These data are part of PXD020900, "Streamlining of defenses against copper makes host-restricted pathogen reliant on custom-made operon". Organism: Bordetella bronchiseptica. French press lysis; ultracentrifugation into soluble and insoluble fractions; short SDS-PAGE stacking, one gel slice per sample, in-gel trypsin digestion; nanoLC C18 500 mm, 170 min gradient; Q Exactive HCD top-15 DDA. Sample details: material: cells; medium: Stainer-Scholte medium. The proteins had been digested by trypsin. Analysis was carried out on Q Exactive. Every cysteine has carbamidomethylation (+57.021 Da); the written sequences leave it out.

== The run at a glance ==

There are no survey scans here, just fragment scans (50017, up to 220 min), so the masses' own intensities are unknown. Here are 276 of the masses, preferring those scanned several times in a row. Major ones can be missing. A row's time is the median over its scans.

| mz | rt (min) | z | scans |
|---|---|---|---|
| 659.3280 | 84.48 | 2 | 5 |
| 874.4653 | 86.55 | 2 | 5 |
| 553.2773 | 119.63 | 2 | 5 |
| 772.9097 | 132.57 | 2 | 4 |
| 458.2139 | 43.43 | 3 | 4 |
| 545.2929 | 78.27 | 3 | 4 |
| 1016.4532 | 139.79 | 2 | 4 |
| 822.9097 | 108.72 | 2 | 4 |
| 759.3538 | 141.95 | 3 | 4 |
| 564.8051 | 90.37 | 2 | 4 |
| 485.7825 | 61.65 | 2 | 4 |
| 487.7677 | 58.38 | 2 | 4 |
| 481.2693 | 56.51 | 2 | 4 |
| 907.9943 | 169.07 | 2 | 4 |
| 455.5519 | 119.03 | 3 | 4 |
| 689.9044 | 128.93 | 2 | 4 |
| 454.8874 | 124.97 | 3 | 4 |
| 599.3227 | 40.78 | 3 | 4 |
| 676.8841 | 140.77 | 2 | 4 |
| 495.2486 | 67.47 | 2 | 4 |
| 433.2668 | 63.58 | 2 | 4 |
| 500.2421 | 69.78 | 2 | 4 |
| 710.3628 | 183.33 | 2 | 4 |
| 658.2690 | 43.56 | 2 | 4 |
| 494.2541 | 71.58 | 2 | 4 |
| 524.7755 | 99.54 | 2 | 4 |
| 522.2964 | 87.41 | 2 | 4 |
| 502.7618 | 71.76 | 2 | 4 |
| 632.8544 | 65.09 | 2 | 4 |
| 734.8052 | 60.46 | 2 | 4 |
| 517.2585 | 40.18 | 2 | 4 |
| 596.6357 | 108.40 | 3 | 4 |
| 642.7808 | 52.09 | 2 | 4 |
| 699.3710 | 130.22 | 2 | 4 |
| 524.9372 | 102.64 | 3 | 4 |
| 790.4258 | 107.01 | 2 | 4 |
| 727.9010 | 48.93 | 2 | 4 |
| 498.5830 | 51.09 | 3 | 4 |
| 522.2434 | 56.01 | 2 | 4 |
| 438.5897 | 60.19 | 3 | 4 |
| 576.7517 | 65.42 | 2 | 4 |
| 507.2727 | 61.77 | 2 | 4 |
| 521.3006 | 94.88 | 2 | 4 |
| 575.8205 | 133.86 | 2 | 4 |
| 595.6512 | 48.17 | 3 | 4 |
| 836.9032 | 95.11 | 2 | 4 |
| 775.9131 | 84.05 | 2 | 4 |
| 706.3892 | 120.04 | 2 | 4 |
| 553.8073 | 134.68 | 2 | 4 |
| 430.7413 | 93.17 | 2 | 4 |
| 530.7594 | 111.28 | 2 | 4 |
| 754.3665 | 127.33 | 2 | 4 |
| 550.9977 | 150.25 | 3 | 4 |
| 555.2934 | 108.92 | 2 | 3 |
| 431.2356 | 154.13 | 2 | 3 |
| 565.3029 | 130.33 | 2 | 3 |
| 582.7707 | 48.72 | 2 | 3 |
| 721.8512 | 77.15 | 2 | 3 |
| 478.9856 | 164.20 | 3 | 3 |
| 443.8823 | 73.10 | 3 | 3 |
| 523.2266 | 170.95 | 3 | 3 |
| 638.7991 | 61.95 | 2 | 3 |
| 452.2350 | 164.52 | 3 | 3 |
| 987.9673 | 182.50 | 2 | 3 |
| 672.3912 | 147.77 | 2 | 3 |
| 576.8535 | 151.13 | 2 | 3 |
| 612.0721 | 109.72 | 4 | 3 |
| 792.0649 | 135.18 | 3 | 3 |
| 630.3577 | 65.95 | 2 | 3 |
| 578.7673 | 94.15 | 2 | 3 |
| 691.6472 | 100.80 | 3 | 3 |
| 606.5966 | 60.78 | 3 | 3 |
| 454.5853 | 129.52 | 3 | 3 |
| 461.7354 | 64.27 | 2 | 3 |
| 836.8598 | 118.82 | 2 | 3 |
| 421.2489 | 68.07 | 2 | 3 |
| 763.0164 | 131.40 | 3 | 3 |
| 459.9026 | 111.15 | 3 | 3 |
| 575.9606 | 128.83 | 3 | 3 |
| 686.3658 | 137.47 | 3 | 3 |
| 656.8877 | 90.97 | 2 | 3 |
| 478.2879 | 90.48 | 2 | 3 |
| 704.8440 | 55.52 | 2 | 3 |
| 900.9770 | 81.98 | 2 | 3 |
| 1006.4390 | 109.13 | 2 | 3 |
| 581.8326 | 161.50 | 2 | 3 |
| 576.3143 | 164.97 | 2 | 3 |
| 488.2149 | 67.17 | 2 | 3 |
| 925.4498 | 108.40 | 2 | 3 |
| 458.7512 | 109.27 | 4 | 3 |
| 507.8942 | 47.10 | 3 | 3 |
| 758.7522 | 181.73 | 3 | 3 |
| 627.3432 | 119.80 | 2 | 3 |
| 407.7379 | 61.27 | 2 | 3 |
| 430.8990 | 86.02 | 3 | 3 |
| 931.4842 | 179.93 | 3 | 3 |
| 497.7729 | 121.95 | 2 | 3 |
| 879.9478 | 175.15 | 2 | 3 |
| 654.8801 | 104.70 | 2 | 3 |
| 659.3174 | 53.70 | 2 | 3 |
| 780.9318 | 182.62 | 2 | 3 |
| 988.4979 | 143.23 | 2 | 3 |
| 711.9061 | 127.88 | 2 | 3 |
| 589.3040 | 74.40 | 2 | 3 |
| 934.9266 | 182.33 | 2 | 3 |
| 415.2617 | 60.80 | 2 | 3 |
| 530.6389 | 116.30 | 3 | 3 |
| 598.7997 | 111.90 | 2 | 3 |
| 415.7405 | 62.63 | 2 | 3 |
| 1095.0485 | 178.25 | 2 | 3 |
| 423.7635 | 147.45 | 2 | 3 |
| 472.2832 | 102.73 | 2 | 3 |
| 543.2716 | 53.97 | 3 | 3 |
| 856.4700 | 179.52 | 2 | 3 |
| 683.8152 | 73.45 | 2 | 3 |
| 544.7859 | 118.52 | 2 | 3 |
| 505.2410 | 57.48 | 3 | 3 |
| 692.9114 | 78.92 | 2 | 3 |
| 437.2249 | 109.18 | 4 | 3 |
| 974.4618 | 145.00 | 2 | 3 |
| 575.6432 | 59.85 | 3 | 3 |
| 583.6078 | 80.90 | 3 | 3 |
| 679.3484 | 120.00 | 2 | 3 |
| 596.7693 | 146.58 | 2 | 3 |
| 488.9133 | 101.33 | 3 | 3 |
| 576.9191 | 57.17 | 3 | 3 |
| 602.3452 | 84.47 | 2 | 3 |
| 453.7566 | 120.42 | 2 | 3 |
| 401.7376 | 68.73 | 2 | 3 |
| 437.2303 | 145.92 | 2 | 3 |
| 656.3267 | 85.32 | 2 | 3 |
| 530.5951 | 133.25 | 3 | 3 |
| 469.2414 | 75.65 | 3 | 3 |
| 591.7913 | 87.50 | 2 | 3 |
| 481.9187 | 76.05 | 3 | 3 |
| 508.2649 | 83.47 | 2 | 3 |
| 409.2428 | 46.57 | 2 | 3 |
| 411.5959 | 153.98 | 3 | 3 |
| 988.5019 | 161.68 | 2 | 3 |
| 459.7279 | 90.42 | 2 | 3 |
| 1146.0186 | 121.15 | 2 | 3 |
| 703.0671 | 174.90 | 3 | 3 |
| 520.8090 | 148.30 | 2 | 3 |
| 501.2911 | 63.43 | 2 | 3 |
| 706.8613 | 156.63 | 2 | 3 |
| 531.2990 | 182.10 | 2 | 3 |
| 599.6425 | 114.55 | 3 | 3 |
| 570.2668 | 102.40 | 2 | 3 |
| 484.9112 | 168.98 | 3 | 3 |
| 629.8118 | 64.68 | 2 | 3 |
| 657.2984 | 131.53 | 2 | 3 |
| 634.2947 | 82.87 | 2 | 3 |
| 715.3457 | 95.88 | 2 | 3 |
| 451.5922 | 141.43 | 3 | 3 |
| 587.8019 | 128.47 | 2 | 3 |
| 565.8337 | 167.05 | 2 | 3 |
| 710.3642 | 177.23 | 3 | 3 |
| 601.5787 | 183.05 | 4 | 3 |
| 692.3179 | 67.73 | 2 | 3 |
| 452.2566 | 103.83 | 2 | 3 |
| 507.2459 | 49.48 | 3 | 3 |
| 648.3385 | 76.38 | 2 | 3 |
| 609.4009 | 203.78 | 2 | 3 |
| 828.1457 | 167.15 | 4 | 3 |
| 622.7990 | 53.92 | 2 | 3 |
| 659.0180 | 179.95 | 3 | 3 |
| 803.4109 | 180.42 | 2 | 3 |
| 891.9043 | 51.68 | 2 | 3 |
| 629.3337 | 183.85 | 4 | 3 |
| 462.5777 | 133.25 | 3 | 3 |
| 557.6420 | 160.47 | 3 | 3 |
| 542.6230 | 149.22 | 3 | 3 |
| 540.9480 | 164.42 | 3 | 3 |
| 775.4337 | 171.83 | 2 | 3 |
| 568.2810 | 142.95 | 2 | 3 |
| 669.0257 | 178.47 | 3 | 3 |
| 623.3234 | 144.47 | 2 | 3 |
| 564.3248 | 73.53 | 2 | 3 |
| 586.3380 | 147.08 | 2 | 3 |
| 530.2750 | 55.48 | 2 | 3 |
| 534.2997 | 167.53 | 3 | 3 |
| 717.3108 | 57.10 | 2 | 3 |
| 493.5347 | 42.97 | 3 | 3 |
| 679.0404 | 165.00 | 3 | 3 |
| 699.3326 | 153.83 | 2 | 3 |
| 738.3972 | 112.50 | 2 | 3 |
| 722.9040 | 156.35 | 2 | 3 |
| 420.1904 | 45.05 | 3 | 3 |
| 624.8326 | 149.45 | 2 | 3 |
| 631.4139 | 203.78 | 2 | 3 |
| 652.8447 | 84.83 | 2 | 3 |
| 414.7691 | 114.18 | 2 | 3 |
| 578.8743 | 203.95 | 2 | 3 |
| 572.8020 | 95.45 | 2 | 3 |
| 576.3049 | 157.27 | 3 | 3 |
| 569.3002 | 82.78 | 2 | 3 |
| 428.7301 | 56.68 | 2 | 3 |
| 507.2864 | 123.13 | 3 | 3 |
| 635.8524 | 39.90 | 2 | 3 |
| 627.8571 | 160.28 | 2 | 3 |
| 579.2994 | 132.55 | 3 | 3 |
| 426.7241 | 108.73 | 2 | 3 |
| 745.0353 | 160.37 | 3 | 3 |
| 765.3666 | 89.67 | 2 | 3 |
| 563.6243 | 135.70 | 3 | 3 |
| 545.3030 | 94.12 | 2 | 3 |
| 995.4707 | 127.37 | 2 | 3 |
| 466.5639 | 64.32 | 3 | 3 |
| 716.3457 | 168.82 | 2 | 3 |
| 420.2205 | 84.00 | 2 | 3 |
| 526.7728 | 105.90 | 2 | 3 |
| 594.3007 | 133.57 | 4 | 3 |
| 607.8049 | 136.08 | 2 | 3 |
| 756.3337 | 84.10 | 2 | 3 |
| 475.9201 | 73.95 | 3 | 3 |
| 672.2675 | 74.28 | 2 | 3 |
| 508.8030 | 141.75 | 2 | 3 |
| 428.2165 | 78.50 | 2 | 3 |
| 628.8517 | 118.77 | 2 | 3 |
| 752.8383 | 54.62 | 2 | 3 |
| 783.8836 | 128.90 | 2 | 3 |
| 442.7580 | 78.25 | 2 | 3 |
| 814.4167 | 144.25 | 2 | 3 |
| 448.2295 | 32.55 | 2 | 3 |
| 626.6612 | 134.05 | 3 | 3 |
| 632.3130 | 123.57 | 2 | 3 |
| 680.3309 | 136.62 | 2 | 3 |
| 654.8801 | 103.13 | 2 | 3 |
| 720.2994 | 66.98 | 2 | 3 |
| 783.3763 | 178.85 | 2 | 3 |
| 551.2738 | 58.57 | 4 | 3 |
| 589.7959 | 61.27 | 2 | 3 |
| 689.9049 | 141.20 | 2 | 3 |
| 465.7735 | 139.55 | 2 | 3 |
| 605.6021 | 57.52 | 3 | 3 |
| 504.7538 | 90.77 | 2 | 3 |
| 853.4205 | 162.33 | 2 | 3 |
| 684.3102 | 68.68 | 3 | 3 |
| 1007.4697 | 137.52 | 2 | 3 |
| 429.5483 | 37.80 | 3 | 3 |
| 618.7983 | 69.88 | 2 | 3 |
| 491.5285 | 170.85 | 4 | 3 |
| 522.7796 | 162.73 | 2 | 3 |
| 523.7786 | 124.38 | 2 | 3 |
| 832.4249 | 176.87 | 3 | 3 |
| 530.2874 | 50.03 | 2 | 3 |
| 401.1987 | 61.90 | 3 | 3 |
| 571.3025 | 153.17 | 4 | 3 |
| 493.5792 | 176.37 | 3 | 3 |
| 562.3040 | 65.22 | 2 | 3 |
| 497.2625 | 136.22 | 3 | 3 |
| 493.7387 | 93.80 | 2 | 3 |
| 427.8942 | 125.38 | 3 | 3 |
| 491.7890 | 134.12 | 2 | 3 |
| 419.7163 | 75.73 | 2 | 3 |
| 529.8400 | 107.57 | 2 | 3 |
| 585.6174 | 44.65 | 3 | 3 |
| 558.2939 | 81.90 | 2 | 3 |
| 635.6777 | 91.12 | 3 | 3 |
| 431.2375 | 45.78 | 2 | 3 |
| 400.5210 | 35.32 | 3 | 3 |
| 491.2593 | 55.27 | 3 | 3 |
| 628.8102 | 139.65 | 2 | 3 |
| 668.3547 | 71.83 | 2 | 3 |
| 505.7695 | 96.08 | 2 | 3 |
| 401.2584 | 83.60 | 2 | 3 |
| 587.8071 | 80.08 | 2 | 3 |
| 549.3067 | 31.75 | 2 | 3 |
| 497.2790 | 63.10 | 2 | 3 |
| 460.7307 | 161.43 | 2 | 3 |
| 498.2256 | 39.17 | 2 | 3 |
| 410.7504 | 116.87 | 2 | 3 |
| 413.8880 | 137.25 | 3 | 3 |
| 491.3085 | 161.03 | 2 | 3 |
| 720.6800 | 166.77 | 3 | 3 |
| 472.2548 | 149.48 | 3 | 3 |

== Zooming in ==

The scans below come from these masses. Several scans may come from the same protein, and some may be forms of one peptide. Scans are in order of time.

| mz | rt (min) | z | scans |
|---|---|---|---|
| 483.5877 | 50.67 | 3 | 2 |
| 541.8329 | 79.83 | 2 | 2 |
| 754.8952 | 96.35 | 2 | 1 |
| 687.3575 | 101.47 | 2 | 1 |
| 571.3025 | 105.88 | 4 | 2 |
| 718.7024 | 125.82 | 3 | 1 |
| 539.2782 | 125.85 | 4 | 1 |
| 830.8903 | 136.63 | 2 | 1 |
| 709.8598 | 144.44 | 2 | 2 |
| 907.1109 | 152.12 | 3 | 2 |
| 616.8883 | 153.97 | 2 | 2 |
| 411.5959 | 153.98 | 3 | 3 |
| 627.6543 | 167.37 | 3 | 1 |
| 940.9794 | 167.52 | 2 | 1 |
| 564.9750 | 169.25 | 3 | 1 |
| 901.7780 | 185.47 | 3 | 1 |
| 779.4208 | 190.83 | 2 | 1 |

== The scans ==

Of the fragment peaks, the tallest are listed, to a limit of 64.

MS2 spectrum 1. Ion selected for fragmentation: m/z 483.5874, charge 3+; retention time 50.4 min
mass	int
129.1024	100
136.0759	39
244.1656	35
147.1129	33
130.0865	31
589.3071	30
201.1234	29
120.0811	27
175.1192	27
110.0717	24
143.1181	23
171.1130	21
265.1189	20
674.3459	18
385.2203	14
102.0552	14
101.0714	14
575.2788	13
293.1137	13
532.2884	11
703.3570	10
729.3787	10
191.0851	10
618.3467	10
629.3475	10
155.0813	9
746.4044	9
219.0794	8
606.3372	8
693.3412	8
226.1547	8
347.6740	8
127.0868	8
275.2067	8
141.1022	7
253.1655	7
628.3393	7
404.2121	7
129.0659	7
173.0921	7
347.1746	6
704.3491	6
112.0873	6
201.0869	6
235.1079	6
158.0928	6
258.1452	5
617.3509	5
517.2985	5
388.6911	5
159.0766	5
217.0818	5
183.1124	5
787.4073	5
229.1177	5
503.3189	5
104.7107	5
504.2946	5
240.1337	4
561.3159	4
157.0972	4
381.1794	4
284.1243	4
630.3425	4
Proposed peptide: LRDFGNQDDLKK
How sure: high
Peak annotations: 101.0714 Q immonium | 112.0873 R-NH3 immonium | 120.0811 F immonium | 127.0868 b2-NH3^2+ | 129.1024 y1-H2O | 130.0865 y1-NH3 | 147.1129 y1 | 253.1655 b2-NH3 | 275.2067 y2 | 385.2203 b3 | 503.3189 y4 | 504.2946 a4 | 532.2884 b4 | 561.3159 a5 | 589.3071 b5 | 618.3467 y5 | 703.3570 b6 | 729.3787 y6-NH3 | 746.4044 y6

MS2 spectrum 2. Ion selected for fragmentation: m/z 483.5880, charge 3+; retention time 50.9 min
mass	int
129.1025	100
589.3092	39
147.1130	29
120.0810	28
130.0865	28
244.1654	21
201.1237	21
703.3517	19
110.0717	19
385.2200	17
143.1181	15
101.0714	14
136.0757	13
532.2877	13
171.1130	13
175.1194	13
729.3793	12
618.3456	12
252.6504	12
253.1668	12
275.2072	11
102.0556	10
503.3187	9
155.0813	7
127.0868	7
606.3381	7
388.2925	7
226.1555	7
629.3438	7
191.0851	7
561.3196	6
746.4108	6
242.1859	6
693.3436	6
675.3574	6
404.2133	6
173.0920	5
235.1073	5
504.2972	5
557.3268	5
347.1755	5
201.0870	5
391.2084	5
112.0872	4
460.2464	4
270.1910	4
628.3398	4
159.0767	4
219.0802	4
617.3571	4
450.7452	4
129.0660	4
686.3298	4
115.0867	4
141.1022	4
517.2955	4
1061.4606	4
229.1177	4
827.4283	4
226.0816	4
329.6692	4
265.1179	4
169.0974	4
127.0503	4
The same precursor as scan 1. The peaks in common include that scan's b4, b5, b6, y1, y2, y4, y5 and y6.
Proposed peptide: LRDFGNQDDLKK
How sure: high
Peak annotations: 101.0714 Q immonium | 112.0872 R-NH3 immonium | 120.0810 F immonium | 127.0868 b2-NH3^2+ | 129.1025 y1-H2O | 130.0865 y1-NH3 | 147.1130 y1 | 253.1668 b2-NH3 | 270.1910 b2 | 275.2072 y2 | 385.2200 b3 | 388.2925 y3 | 503.3187 y4 | 532.2877 b4 | 589.3092 b5 | 618.3456 y5 | 675.3574 a6 | 686.3298 b6-NH3 | 703.3517 b6 | 729.3793 y6-NH3 | 746.4108 y6 | 1061.4606 b9

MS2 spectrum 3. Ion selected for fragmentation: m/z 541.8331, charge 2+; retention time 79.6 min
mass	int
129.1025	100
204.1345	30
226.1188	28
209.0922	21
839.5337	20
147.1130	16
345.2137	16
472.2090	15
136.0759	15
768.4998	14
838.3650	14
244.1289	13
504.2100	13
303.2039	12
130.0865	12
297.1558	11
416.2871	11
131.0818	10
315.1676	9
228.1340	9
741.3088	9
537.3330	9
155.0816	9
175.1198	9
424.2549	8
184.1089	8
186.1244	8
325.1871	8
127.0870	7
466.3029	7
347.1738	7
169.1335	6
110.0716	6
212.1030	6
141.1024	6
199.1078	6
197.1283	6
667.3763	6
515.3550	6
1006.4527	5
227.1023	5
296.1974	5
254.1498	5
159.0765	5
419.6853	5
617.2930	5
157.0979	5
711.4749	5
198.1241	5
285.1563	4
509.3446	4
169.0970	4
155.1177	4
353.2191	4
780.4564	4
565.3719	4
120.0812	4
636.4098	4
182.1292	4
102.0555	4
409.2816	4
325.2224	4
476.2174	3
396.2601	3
Proposed peptide: DKAGPVVLVGK
How sure: high
Peak annotations: 129.1025 y1-H2O | 130.0865 y1-NH3 | 147.1130 y1 | 186.1244 y2-H2O | 204.1345 y2 | 226.1188 b2-H2O | 227.1023 b2-NH3 | 244.1289 b2 | 254.1498 int. GPV | 296.1974 int. PVV | 297.1558 b3-H2O | 303.2039 y3 | 315.1676 b3 | 325.1871 b7-H2O^2+ | 353.2191 int. GPVV | 409.2816 int. PVVL | 416.2871 y4 | 515.3550 y5 | 565.3719 int. PVVLVG | 667.3763 b7 | 711.4749 y7 | 768.4998 y8 | 780.4564 b8 | 839.5337 y9
Further peaks fit a co-eluting peptide: LPGGYEPAPGPDHCR/3 at m/z 541.58, with 175.1198 y1 | 472.2090 y3 | 617.2930 b6 | 741.3088 y6 | 838.3650 y7 | 1006.4527 y9

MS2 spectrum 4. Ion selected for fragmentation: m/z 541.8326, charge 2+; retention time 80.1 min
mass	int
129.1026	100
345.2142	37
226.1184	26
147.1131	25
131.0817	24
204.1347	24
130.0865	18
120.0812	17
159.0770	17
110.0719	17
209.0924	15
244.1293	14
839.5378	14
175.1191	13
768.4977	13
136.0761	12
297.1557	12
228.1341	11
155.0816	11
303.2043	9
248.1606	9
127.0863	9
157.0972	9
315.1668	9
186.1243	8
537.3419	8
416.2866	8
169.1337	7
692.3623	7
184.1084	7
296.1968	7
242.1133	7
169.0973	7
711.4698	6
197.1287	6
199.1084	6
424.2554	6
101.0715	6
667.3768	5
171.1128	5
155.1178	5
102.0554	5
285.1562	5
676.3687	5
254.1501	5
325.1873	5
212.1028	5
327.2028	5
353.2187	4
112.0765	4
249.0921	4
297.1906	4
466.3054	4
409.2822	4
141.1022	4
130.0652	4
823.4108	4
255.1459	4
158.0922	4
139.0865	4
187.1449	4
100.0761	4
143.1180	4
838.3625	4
The same precursor as scan 3. The peaks in common include that scan's b3, b7, y1, y2, y3, y4, y8 and y9.
Proposed peptide: DKAGPVVLVGK
How sure: high
Peak annotations: 129.1026 y1-H2O | 130.0865 y1-NH3 | 147.1131 y1 | 186.1243 y2-H2O | 204.1347 y2 | 226.1184 b2-H2O | 244.1293 b2 | 254.1501 int. GPV | 296.1968 int. PVV | 297.1557 b3-H2O | 303.2043 y3 | 315.1668 b3 | 325.1873 b7-H2O^2+ | 353.2187 int. GPVV | 409.2822 int. PVVL | 416.2866 y4 | 667.3768 b7 | 768.4977 y8 | 839.5378 y9

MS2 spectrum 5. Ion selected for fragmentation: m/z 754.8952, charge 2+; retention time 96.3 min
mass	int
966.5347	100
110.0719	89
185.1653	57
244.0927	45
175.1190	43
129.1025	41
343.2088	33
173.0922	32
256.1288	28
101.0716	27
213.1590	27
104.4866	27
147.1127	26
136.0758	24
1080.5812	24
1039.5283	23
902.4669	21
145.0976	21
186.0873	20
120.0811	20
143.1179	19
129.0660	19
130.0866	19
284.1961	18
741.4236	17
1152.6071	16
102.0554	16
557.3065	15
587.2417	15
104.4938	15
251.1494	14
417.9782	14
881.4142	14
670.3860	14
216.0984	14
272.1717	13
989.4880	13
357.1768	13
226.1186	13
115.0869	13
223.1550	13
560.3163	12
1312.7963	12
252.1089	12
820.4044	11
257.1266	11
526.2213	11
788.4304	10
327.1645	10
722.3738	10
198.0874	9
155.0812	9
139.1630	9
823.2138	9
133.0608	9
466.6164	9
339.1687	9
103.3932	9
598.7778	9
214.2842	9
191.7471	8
Proposed peptide: TAAGQNPQAIVDAPR
How sure: high
Peak annotations: 101.0716 Q immonium | 145.0976 a2 | 155.0812 b2-H2O | 173.0922 b2 | 175.1190 y1 | 226.1186 b3-H2O | 257.1266 int. AGQ | 272.1717 y2 | 284.1961 int. AIV | 343.2088 y3 | 526.2213 b6-NH3 | 557.3065 y5 | 670.3860 y6 | 741.4236 y7 | 966.5347 y9 | 1080.5812 y10

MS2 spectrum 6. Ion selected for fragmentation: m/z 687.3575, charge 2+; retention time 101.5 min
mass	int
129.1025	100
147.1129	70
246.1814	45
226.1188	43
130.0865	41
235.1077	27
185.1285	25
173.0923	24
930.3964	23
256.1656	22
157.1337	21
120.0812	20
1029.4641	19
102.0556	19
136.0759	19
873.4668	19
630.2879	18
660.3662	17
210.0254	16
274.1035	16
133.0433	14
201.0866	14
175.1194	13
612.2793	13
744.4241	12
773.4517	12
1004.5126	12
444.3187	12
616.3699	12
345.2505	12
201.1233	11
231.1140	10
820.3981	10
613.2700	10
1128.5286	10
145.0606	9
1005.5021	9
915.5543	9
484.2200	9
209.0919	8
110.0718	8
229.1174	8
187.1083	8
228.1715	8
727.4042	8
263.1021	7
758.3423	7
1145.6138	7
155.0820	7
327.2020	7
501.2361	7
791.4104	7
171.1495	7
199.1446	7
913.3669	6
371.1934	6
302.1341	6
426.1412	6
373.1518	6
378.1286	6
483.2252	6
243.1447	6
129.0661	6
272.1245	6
Proposed peptide: (pyro)-QFNKEQGDVVVK
How sure: high
Peak annotations: 102.0556 E immonium | 120.0812 F immonium | 129.1025 y1-H2O | 130.0865 y1-NH3 | 147.1129 y1 | 228.1715 y2-H2O | 231.1140 a2 | 246.1814 y2 | 272.1245 int. GDV | 345.2505 y3 | 371.1934 int. GDVV | 373.1518 b3 | 444.3187 y4 | 484.2200 b4-NH3 | 612.2793 b5-H2O | 616.3699 y6 | 630.2879 b5 | 727.4042 y7-NH3 | 744.4241 y7 | 758.3423 b6 | 873.4668 y8 | 913.3669 b8-NH3 | 930.3964 b8 | 1029.4641 b9 | 1128.5286 b10

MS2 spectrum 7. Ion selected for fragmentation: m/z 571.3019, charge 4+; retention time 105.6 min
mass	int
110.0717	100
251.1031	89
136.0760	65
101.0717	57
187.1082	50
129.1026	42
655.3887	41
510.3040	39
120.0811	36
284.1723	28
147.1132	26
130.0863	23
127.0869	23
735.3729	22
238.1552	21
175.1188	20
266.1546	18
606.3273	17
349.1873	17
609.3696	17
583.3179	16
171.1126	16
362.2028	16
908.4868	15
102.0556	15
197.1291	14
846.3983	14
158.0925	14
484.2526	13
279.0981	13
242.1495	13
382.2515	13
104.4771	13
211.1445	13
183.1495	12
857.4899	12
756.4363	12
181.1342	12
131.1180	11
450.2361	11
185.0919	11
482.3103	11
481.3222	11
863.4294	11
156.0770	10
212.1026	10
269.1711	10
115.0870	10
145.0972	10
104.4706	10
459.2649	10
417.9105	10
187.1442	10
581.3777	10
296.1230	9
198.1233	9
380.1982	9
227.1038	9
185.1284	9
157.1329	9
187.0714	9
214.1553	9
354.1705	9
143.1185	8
Proposed peptide: KGPNLVQLADNHSPEVVAEHK
How sure: fairly high
Peak annotations: 101.0717 Q immonium | 102.0556 E immonium | 110.0717 H immonium | 129.1026 y1-H2O | 130.0863 y1-NH3 | 147.1132 y1 | 284.1723 y2 | 380.1982 b4-NH3 | 482.3103 a5 | 484.2526 y4 | 510.3040 b5 | 581.3777 a6 | 583.3179 y5 | 609.3696 b6 | 908.4868 y8

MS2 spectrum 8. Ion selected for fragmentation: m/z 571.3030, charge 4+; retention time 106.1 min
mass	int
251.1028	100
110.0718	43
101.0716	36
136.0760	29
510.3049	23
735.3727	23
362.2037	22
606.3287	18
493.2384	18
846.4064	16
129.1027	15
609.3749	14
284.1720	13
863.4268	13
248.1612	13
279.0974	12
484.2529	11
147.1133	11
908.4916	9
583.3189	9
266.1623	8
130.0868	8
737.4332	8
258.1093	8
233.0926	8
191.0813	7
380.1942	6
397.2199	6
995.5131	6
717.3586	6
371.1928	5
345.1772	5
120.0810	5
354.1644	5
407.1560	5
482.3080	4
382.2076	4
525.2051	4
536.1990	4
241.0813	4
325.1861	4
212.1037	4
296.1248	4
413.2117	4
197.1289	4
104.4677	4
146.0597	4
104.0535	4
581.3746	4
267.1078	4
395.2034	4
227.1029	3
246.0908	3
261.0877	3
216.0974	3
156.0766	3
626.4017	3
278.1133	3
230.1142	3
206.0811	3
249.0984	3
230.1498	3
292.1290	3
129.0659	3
Same precursor as scan 7. Shared peaks include scan 7's b5, b6, y1, y2, y4, y5 and y8.
Proposed peptide: KGPNLVQLADNHSPEVVAEHK
How sure: high
Peak annotations: 101.0716 Q immonium | 110.0718 H immonium | 129.1027 y1-H2O | 130.0868 y1-NH3 | 147.1133 y1 | 266.1623 y2-H2O | 284.1720 y2 | 325.1861 int. PNL | 380.1942 b4-NH3 | 382.2076 int. GPNL | 395.2034 y3-H2O | 397.2199 b4 | 413.2117 y3 | 482.3080 a5 | 484.2529 y4 | 510.3049 b5 | 581.3746 a6 | 583.3189 y5 | 609.3749 b6 | 737.4332 b7 | 908.4916 y8 | 995.5131 y9

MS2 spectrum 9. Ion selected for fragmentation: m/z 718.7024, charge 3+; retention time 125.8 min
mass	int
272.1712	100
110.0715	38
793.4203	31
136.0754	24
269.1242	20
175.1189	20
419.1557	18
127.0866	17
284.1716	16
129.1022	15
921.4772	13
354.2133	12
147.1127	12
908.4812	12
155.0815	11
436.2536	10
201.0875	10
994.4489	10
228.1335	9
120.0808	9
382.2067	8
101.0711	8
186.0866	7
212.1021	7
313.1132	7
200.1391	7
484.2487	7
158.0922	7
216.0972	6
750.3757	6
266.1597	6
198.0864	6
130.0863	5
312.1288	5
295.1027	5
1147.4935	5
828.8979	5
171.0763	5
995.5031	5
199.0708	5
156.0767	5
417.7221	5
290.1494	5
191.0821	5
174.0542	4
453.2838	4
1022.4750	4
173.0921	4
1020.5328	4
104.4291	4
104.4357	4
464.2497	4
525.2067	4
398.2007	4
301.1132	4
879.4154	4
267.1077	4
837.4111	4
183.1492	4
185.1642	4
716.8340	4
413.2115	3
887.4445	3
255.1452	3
Compared with scan 7, this peptide measures about 128.09 Da lighter. Shared peaks include scan 7's y1, y2 and y4. Moved by the same mass: scan 7's b5 to 382.2067 (b4 here).
Proposed peptide: GPNLVQLADNHSPEVVAEHK
How sure: high
Peak annotations: 101.0711 Q immonium | 110.0715 H immonium | 127.0866 a2 | 129.1022 y1-H2O | 130.0863 y1-NH3 | 147.1127 y1 | 155.0815 b2 | 266.1597 y2-H2O | 269.1242 b3 | 284.1716 y2 | 301.1132 int. ADN | 354.2133 a4 | 382.2067 b4 | 413.2115 y3 | 464.2497 b5-NH3 | 484.2487 y4 | 716.8340 y13^2+ | 793.4203 y7-H2O | 828.8979 y15-NH3^2+ | 837.4111 y15^2+ | 908.4812 b9 | 995.5031 y9

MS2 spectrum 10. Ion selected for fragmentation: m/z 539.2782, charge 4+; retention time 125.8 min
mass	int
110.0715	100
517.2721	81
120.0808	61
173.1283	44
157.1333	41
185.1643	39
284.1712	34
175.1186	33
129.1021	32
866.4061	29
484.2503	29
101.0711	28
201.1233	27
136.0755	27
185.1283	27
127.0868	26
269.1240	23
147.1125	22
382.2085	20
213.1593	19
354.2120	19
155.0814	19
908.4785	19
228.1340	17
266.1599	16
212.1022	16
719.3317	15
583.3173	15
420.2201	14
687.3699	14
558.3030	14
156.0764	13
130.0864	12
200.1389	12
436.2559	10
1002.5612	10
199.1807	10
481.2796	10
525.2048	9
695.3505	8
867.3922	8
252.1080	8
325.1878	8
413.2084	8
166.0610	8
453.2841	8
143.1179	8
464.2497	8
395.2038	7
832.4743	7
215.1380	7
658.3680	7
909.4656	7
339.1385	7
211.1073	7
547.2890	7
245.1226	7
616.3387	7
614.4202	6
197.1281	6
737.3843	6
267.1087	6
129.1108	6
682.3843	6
The same neutral mass as scan 9, in a different charge state and at about the same time. Recurring here: that scan's b2, b3, b4, b9, y1, y2, y3 and y4.
Proposed peptide: GPNLVQLADNHSPEVVAEHK
How sure: high
Peak annotations: 101.0711 Q immonium | 110.0715 H immonium | 127.0868 a2 | 129.1021 y1-H2O | 130.0864 y1-NH3 | 147.1125 y1 | 155.0814 b2 | 228.1340 y6^3+ | 266.1599 y2-H2O | 269.1240 b3 | 284.1712 y2 | 325.1878 int. PNL | 339.1385 int. NHS | 354.2120 a4 | 382.2085 b4 | 395.2038 y3-H2O | 413.2084 y3 | 453.2841 a5 | 464.2497 b5-NH3 | 481.2796 b5 | 484.2503 y4 | 583.3173 y5 | 682.3843 y6 | 908.4785 b9

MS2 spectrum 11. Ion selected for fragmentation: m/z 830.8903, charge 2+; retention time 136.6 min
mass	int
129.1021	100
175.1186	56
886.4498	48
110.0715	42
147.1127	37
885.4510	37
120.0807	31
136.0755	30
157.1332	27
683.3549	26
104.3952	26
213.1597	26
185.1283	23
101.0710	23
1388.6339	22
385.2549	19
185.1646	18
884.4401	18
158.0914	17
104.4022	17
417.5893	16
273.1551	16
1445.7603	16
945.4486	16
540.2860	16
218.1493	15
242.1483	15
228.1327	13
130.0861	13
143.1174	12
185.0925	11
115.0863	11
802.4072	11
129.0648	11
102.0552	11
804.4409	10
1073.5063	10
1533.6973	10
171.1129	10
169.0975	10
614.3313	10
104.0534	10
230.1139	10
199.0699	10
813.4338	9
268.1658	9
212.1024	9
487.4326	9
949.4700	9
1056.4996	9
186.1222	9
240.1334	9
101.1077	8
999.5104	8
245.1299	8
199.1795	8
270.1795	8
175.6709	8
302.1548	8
Proposed peptide: KGSPSMQFDTLYMR
How sure: fairly high
Peak annotations: 101.0710 Q immonium | 101.1077 a1 | 104.0534 M immonium | 120.0807 F immonium | 136.0755 Y immonium | 158.0914 y1-NH3 | 169.0975 b2-NH3 | 175.1186 y1 | 186.1222 b2 | 273.1551 b3 | 683.3549 y5 | 945.4486 y7 | 1073.5063 y8 | 1388.6339 y11

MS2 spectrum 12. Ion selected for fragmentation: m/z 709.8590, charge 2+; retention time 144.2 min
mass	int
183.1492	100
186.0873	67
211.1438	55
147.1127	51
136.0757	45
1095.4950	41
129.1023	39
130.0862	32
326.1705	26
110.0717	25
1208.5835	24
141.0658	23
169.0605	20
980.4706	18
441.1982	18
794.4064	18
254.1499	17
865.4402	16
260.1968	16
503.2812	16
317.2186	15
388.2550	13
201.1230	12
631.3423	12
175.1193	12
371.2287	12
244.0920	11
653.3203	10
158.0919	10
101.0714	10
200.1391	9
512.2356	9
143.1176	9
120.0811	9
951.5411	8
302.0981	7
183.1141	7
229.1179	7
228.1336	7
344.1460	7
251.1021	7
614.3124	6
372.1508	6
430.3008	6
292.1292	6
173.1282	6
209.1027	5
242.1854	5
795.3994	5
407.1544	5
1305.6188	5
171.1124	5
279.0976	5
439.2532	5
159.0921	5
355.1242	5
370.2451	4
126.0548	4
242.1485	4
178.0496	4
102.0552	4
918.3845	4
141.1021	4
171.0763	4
Proposed peptide: LPLDDAYQDQLK
How sure: high
Peak annotations: 101.0714 Q immonium | 129.1023 y1-H2O | 130.0862 y1-NH3 | 136.0757 Y immonium | 147.1127 y1 | 183.1492 a2 | 201.1230 int. LD-CO | 211.1438 b2 | 229.1179 int. LD | 242.1485 int. QL | 242.1854 y2-H2O | 244.0920 int. QD | 260.1968 y2 | 292.1292 int. YQ | 302.0981 int. DDA | 326.1705 int. PLD | 344.1460 int. LDD | 370.2451 y3-H2O | 371.2287 y3-NH3 | 372.1508 int. QDQ | 388.2550 y3 | 407.1544 int. YQD | 439.2532 b4 | 441.1982 int. PLDD | 503.2812 y4 | 512.2356 int. PLDDA | 614.3124 y5-NH3 | 631.3423 y5 | 653.3203 y11^2+ | 794.4064 y6 | 865.4402 y7 | 980.4706 y8 | 1095.4950 y9 | 1208.5835 y10 | 1305.6188 y11

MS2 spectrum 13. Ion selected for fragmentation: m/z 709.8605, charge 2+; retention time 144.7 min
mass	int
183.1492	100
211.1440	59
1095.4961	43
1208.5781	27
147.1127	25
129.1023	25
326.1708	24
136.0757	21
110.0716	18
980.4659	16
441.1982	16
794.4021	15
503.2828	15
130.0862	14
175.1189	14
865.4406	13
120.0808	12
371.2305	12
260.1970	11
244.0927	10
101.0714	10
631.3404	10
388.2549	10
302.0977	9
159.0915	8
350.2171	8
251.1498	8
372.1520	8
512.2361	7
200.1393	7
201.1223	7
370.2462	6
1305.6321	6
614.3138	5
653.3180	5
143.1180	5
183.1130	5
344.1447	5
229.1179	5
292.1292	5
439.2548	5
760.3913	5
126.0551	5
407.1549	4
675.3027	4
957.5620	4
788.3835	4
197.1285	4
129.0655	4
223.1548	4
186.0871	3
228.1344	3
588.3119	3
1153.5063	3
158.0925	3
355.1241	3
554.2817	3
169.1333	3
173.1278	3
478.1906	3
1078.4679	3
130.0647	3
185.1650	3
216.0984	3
The same precursor as scan 12. Shared peaks include that scan's y5, y6, y7, y8, y9, y10, y11 and y11^2+.
Proposed peptide: LPLDDAYQDQLK
How sure: high
Peak annotations: 101.0714 Q immonium | 129.1023 y1-H2O | 130.0862 y1-NH3 | 136.0757 Y immonium | 147.1127 y1 | 183.1492 a2 | 201.1223 int. LD-CO | 211.1440 b2 | 216.0984 int. QD-CO | 229.1179 int. LD | 244.0927 int. QD | 260.1970 y2 | 292.1292 int. YQ | 302.0977 int. DDA | 326.1708 int. PLD | 344.1447 int. LDD | 370.2462 y3-H2O | 371.2305 y3-NH3 | 372.1520 int. QDQ | 388.2549 y3 | 407.1549 int. YQD | 439.2548 b4 | 441.1982 int. PLDD | 478.1906 int. DAYQ | 503.2828 y4 | 512.2361 int. PLDDA | 554.2817 b5 | 614.3138 y5-NH3 | 631.3404 y5 | 653.3180 y11^2+ | 675.3027 int. PLDDAY | 760.3913 a7 | 788.3835 b7 | 794.4021 y6 | 865.4406 y7 | 980.4659 y8 | 1078.4679 y9-NH3 | 1095.4961 y9 | 1208.5781 y10 | 1305.6321 y11

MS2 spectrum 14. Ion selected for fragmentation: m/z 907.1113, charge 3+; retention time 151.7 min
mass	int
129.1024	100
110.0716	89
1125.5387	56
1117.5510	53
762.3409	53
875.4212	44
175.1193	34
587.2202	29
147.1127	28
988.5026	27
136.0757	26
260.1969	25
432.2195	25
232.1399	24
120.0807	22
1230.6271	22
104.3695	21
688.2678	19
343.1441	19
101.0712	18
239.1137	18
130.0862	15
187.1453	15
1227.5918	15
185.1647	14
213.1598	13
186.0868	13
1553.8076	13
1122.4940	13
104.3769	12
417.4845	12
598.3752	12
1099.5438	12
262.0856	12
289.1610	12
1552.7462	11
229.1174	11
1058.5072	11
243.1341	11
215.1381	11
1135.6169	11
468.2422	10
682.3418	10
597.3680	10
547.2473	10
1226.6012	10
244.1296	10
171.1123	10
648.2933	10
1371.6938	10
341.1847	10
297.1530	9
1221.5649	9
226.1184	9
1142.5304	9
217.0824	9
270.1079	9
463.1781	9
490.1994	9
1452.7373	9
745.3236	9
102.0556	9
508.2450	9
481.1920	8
Proposed peptide: ANKPGDVVTSM(ox)SGQTIEILNTDAEGR
How sure: fairly high
Peak annotations: 101.0712 Q immonium | 102.0556 E immonium | 175.1193 y1 | 186.0868 b2 | 226.1184 b5-NH3^2+ | 232.1399 y2 | 270.1079 int. PGD | 297.1530 b3-NH3 | 432.2195 y4 | 468.2422 int. PGDVV | 547.2473 y5 | 648.2933 y6 | 682.3418 b7 | 762.3409 y7 | 875.4212 y8 | 988.5026 y9 | 1099.5438 y10-H2O | 1117.5510 y10 | 1230.6271 y11

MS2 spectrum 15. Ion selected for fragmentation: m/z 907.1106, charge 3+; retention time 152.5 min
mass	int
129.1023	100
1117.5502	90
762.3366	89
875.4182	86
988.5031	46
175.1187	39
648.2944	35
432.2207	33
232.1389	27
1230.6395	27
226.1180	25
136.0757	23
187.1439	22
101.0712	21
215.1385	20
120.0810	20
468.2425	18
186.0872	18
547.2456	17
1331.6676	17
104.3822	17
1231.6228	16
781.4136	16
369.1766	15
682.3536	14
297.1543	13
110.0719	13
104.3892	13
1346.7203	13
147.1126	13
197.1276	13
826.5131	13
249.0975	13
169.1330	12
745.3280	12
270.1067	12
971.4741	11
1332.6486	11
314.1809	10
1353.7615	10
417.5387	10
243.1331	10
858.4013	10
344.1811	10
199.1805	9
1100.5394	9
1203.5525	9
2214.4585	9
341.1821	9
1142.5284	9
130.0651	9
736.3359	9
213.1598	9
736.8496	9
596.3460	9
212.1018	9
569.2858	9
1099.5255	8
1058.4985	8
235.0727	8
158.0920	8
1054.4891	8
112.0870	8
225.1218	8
Same precursor as scan 14. Shared peaks include scan 14's y4, y5, y6, y7, y8, y9, y10 and y11.
Proposed peptide: ANKPGDVVTSM(ox)SGQTIEILNTDAEGR
How sure: high
Peak annotations: 101.0712 Q immonium | 112.0870 R-NH3 immonium | 158.0920 a2 | 175.1187 y1 | 186.0872 b2 | 187.1439 int. TI-CO | 197.1276 int. TI-H2O | 215.1385 int. TI | 225.1218 int. IE-H2O | 226.1180 b5-NH3^2+ | 232.1389 y2 | 235.0727 int. SM(ox) | 243.1331 int. IE | 270.1067 int. PGD | 297.1543 b3-NH3 | 314.1809 b3 | 344.1811 int. TIE | 369.1766 int. PGDV | 432.2207 y4 | 468.2425 int. PGDVV | 547.2456 y5 | 648.2944 y6 | 682.3536 b7 | 736.3359 b15-H2O^2+ | 736.8496 b15-NH3^2+ | 762.3366 y7 | 781.4136 b8 | 858.4013 y8-NH3 | 875.4182 y8 | 971.4741 y9-NH3 | 988.5031 y9 | 1099.5255 b11-NH3 | 1100.5394 y10-NH3 | 1117.5502 y10 | 1203.5525 b12 | 1230.6395 y11 | 1331.6676 y12

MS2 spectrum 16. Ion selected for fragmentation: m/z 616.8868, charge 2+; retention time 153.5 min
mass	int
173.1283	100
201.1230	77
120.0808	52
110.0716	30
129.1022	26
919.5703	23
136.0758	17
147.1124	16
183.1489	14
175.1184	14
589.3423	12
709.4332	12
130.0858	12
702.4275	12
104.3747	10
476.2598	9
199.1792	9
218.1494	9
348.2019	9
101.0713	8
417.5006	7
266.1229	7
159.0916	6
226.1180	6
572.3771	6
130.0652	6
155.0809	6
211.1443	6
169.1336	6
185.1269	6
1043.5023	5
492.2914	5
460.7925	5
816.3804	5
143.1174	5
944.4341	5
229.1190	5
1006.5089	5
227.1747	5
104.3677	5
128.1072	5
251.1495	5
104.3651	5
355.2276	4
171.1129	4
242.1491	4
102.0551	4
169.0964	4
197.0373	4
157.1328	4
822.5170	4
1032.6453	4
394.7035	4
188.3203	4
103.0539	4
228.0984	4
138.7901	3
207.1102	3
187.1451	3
Proposed peptide: SILPLHQLLAK
How sure: high
Peak annotations: 101.0713 Q immonium | 110.0716 H immonium | 129.1022 y1-H2O | 130.0858 y1-NH3 | 147.1124 y1 | 157.1328 int. LA-CO | 173.1283 a2 | 183.1489 int. LP-CO | 185.1269 int. LA | 199.1792 int. IL-CO | 201.1230 b2 | 211.1443 int. LP | 218.1494 y2 | 227.1747 int. IL | 242.1491 int. QL | 251.1495 int. LH | 266.1229 int. HQ | 348.2019 int. PLH | 476.2598 int. PLHQ | 492.2914 int. LHQL | 572.3771 y5 | 589.3423 int. PLHQL | 702.4275 int. PLHQLL | 709.4332 y6 | 822.5170 y7 | 919.5703 y8 | 1032.6453 y9

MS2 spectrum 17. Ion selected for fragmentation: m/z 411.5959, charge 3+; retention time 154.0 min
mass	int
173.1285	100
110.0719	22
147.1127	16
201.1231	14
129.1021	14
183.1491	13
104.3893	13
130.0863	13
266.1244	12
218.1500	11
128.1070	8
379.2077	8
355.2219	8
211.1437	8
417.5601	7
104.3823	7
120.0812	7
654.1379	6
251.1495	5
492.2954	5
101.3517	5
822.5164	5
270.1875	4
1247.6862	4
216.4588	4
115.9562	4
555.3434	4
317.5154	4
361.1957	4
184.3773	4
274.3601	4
The same neutral mass as scan 16, at another charge and at about the same time. Shared peaks include scan 16's b2, y1, y2 and y7.
Proposed peptide: SILPLHQLLAK
How sure: high
Peak annotations: 110.0719 H immonium | 129.1021 y1-H2O | 130.0863 y1-NH3 | 147.1127 y1 | 173.1285 a2 | 183.1491 int. LP-CO | 201.1231 b2 | 211.1437 int. LP | 218.1500 y2 | 251.1495 int. LH | 266.1244 int. HQ | 355.2219 y6^2+ | 379.2077 int. LHQ | 492.2954 int. LHQL | 822.5164 y7

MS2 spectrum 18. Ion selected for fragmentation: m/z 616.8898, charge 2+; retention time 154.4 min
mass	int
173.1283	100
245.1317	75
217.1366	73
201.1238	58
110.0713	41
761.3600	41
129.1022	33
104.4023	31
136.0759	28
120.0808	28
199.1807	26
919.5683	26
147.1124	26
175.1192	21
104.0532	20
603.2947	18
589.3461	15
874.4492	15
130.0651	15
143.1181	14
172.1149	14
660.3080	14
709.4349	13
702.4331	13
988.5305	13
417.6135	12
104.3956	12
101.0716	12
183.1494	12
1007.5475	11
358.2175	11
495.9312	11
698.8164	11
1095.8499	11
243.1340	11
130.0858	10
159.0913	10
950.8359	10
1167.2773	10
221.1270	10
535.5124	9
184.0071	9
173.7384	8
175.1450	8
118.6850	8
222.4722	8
Same precursor as scan 16. The peaks in common include that scan's b2, y1, y6 and y8.
Proposed peptide: SILPLHQLLAK
How sure: fairly high
Peak annotations: 101.0716 Q immonium | 110.0713 H immonium | 129.1022 y1-H2O | 130.0858 y1-NH3 | 147.1124 y1 | 173.1283 a2 | 201.1238 b2 | 589.3461 int. PLHQL | 702.4331 int. PLHQLL | 709.4349 y6 | 919.5683 y8
Further peaks fit a co-eluting peptide: MLLITGPNMGGK/2 at m/z 616.33, with 245.1317 b2 | 358.2175 b3 | 603.2947 y6 | 761.3600 y8 | 874.4492 y9

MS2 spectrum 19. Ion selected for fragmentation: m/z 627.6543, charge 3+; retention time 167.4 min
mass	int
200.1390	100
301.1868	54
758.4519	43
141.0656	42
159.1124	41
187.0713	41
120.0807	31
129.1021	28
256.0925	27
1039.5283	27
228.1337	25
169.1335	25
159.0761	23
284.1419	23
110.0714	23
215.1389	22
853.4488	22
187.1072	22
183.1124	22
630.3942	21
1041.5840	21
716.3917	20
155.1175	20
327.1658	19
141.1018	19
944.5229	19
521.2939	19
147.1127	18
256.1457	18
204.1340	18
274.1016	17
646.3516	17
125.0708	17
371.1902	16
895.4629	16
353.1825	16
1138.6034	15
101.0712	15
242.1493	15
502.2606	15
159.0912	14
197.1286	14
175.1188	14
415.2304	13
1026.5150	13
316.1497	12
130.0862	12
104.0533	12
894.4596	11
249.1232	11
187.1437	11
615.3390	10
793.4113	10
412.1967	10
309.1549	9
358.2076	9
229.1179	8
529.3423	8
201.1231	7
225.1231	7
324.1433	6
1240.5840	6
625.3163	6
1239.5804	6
Proposed peptide: ADSVEIQVWHTLSGPNK
How sure: high
Peak annotations: 101.0712 Q immonium | 110.0714 H immonium | 129.1021 y1-H2O | 130.0862 y1-NH3 | 147.1127 y1 | 159.0761 a2 | 159.0912 W immonium | 187.0713 b2 | 256.0925 b3-H2O | 274.1016 b3 | 316.1497 int. SVE | 353.1825 int. EIQ-H2O | 358.2076 y3 | 371.1902 int. EIQ | 415.2304 y4 | 502.2606 y5 | 615.3390 y6 | 625.3163 y11-NH3^2+ | 716.3917 y7 | 853.4488 y8 | 1039.5283 y9 | 1138.6034 y10

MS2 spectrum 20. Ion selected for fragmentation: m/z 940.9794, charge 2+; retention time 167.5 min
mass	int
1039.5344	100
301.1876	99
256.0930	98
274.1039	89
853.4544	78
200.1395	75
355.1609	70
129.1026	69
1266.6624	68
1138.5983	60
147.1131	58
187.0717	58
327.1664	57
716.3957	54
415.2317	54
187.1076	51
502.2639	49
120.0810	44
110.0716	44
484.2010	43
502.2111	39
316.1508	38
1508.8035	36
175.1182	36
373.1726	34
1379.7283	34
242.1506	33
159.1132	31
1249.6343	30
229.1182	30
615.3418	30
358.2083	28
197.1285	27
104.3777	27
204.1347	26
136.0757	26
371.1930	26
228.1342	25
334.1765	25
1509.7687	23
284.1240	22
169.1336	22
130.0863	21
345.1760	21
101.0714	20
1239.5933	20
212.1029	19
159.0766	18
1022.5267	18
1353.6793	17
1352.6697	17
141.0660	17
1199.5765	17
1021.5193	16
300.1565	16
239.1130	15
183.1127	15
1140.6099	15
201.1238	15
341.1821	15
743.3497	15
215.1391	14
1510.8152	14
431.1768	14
Same neutral mass as scan 19, at another charge and at about the same time. Recurring here: that scan's y3, y4, y5, y6, y7, y8, y9 and y10.
Proposed peptide: ADSVEIQVWHTLSGPNK
How sure: high
Peak annotations: 101.0714 Q immonium | 110.0716 H immonium | 129.1026 y1-H2O | 130.0863 y1-NH3 | 147.1131 y1 | 159.0766 a2 | 159.1132 int. SV-CO | 183.1127 int. LS-H2O | 187.0717 b2 | 187.1076 int. SV | 197.1285 int. TL-H2O | 200.1395 int. QV-CO | 201.1238 int. LS | 212.1029 int. PN | 215.1391 int. TL | 228.1342 int. QV | 229.1182 int. VE | 239.1130 int. HT | 242.1506 int. IQ | 256.0930 b3-H2O | 274.1039 b3 | 316.1508 int. SVE | 341.1821 y3-NH3 | 345.1760 a4 | 355.1609 b4-H2O | 358.2083 y3 | 371.1930 int. EIQ | 373.1726 b4 | 415.2317 y4 | 431.1768 int. DSVE | 484.2010 b5-H2O | 502.2111 b5 | 502.2639 y5 | 615.3418 y6 | 716.3957 y7 | 743.3497 b7 | 853.4544 y8 | 1021.5193 y9-H2O | 1022.5267 y9-H2O isotope | 1039.5344 y9 | 1138.5983 y10 | 1249.6343 y11-NH3 | 1266.6624 y11 | 1508.8035 y13

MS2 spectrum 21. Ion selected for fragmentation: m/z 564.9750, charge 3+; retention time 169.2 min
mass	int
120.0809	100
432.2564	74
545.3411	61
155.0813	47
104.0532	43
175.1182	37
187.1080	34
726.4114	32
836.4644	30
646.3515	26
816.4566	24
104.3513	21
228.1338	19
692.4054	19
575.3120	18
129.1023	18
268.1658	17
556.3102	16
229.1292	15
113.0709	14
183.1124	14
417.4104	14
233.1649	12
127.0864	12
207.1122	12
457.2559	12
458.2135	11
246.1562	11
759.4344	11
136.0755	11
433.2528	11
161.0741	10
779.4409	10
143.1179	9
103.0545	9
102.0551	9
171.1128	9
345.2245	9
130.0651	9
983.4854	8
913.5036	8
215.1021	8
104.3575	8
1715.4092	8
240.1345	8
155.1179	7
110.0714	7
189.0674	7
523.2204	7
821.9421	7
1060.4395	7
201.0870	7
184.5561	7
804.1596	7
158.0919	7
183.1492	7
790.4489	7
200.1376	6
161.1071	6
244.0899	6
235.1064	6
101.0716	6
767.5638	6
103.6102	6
Proposed peptide: KQVEALGMGSFLSVAR
How sure: high
Peak annotations: 101.0716 Q immonium | 102.0551 E immonium | 104.0532 M immonium | 120.0809 b2-H2O^2+ | 143.1179 int. LG-CO | 158.0919 y1-NH3 | 161.0741 int. GM-CO | 171.1128 int. LG | 175.1182 y1 | 187.1080 int. SV | 189.0674 int. GM | 200.1376 int. QV-CO | 201.0870 int. EA | 207.1122 int. SF-CO | 228.1338 int. QV | 229.1292 y2-NH3 | 235.1064 int. SF | 240.1345 b2-NH3 | 246.1562 y2 | 345.2245 y3 | 432.2564 y4 | 545.3411 y5 | 556.3102 b5 | 692.4054 y6 | 726.4114 b7 | 779.4409 y7 | 836.4644 y8
Further peaks fit a co-eluting peptide: DVPGLAELASR/2 at m/z 564.31, with 215.1021 b2 | 575.3120 y5 | 646.3515 y6 | 759.4344 y7 | 816.4566 y8

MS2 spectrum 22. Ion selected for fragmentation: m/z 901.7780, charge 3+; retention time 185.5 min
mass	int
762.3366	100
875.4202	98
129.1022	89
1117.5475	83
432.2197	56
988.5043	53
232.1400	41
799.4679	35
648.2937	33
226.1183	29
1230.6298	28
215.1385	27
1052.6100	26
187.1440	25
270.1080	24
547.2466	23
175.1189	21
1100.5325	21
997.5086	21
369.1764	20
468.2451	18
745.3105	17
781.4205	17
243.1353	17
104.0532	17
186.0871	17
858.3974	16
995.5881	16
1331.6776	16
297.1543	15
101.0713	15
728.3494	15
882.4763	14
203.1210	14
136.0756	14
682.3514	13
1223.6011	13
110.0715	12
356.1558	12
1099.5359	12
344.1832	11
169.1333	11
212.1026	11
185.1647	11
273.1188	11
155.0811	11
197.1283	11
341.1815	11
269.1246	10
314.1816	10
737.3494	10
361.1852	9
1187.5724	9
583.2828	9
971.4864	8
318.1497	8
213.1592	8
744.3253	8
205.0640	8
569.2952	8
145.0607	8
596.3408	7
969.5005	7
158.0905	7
Against scan 15, this peptide measures about 16.00 Da lighter. The peaks in common include that scan's y5, y6, y7, y8, y9, y10, y11 and y12. Shifted by that mass: that scan's b12 to 1187.5724.
Proposed peptide: ANKPGDVVTSMSGQTIEILNTDAEGR
How sure: high
Peak annotations: 101.0713 Q immonium | 104.0532 M immonium | 145.0607 int. SG | 155.0811 int. PG | 158.0905 a2 | 175.1189 y1 | 186.0871 b2 | 187.1440 int. TI-CO | 197.1283 int. TI-H2O | 215.1385 int. TI | 226.1183 b5-NH3^2+ | 232.1400 y2 | 243.1353 int. IE | 270.1080 int. PGD | 273.1188 int. SGQ | 297.1543 b3-NH3 | 314.1816 b3 | 344.1832 int. TIE | 361.1852 y3 | 369.1764 int. PGDV | 432.2197 y4 | 468.2451 int. PGDVV | 547.2466 y5 | 569.2952 int. PGDVVT | 583.2828 b6 | 648.2937 y6 | 682.3514 b7 | 728.3494 b15-H2O^2+ | 737.3494 b15^2+ | 744.3253 y7-H2O | 745.3105 y7-NH3 | 762.3366 y7 | 781.4205 b8 | 858.3974 y8-NH3 | 875.4202 y8 | 969.5005 b10 | 988.5043 y9 | 1099.5359 y10-H2O | 1100.5325 b11 | 1117.5475 y10 | 1187.5724 b12 | 1230.6298 y11 | 1331.6776 y12

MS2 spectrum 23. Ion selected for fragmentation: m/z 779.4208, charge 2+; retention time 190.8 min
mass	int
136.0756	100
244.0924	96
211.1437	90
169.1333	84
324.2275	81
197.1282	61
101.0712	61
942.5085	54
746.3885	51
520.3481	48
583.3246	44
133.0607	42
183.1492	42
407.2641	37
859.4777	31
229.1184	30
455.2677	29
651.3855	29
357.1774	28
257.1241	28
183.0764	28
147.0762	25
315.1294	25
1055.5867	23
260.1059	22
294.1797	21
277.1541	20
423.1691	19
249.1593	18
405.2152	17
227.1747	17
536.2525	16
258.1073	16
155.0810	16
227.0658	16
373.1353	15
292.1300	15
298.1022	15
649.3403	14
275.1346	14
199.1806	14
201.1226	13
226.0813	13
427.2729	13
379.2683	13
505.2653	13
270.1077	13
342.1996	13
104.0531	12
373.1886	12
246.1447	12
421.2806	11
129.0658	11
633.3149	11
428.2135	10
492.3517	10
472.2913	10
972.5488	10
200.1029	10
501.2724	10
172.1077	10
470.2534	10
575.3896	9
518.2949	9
Proposed peptide: PVPLLMQYLLDQAG
How sure: high
Peak annotations: 101.0712 Q immonium | 104.0531 M immonium | 129.0658 y2-H2O | 136.0756 Y immonium | 147.0762 y2 | 169.1333 a2 | 197.1282 b2 | 257.1241 y3-H2O | 258.1073 y3-NH3 | 275.1346 y3 | 294.1797 b3 | 315.1294 int. DQA | 324.2275 int. PLL | 342.1996 int. LLD | 357.1774 int. LDQ | 373.1353 y4-NH3 | 373.1886 int. LMQ | 379.2683 a4 | 405.2152 int. QYL | 407.2641 b4 | 423.1691 int. MQY | 428.2135 int. LDQA | 455.2677 int. PLLM | 492.3517 a5 | 505.2653 int. YLLD | 518.2949 int. QYLL | 520.3481 b5 | 536.2525 int. LMQY | 583.3246 int. PLLMQ | 651.3855 b6 | 746.3885 int. PLLMQY | 942.5085 b8 | 1055.5867 b9

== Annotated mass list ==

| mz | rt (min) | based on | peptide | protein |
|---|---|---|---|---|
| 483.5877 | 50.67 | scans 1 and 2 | LRDFGNQDDLKK | ugpB |
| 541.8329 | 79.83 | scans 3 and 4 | DKAGPVVLVGK | pepA |
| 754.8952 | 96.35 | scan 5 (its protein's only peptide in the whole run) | TAAGQNPQAIVDAPR | Gamma-glutamyltransferase (A0ABR4RIN1) (rests on one peptide) |
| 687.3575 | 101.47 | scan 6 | (pyro)-QFNKEQGDVVVK | ugpB |
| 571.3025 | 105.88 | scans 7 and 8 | KGPNLVQLADNHSPEVVAEHK | ugpB |
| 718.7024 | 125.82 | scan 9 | GPNLVQLADNHSPEVVAEHK | ugpB |
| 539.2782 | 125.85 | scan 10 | GPNLVQLADNHSPEVVAEHK | ugpB |
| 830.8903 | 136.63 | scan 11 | KGSPSMQFDTLYMR | ugpB |
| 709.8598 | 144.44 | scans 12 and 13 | LPLDDAYQDQLK | pepA |
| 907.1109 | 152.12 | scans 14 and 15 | ANKPGDVVTSM(ox)SGQTIEILNTDAEGR | pepA |
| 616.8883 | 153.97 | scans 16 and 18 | SILPLHQLLAK | ugpB |
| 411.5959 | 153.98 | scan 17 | SILPLHQLLAK | ugpB |
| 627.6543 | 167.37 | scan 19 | ADSVEIQVWHTLSGPNK | ugpB |
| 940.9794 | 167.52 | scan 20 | ADSVEIQVWHTLSGPNK | ugpB |
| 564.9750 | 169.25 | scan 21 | KQVEALGMGSFLSVAR | pepA |
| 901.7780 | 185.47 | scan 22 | ANKPGDVVTSMSGQTIEILNTDAEGR | pepA |
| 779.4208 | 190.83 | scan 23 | PVPLLMQYLLDQAG | pepA |

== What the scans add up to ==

- Scans 1, 2, 6, 7, 8, 9, 10, 11, 16, 17, 18, 19 and 20: 7 peptides of sn-glycerol-3-phosphate-binding periplasmic protein UgpB (ugpB, A0A0H3LQK4). These scans cover residues 35-51, 60-83, 93-124 and 234-247 of its 445 residues.
- Scans 3, 4, 12, 13, 14, 15, 21, 22 and 23: 5 peptides of Probable cytosol aminopeptidase (pepA, Q7WD42). These scans cover residues 225-240, 261-271, 332-357, 421-432 and 486-499 of its 499 residues.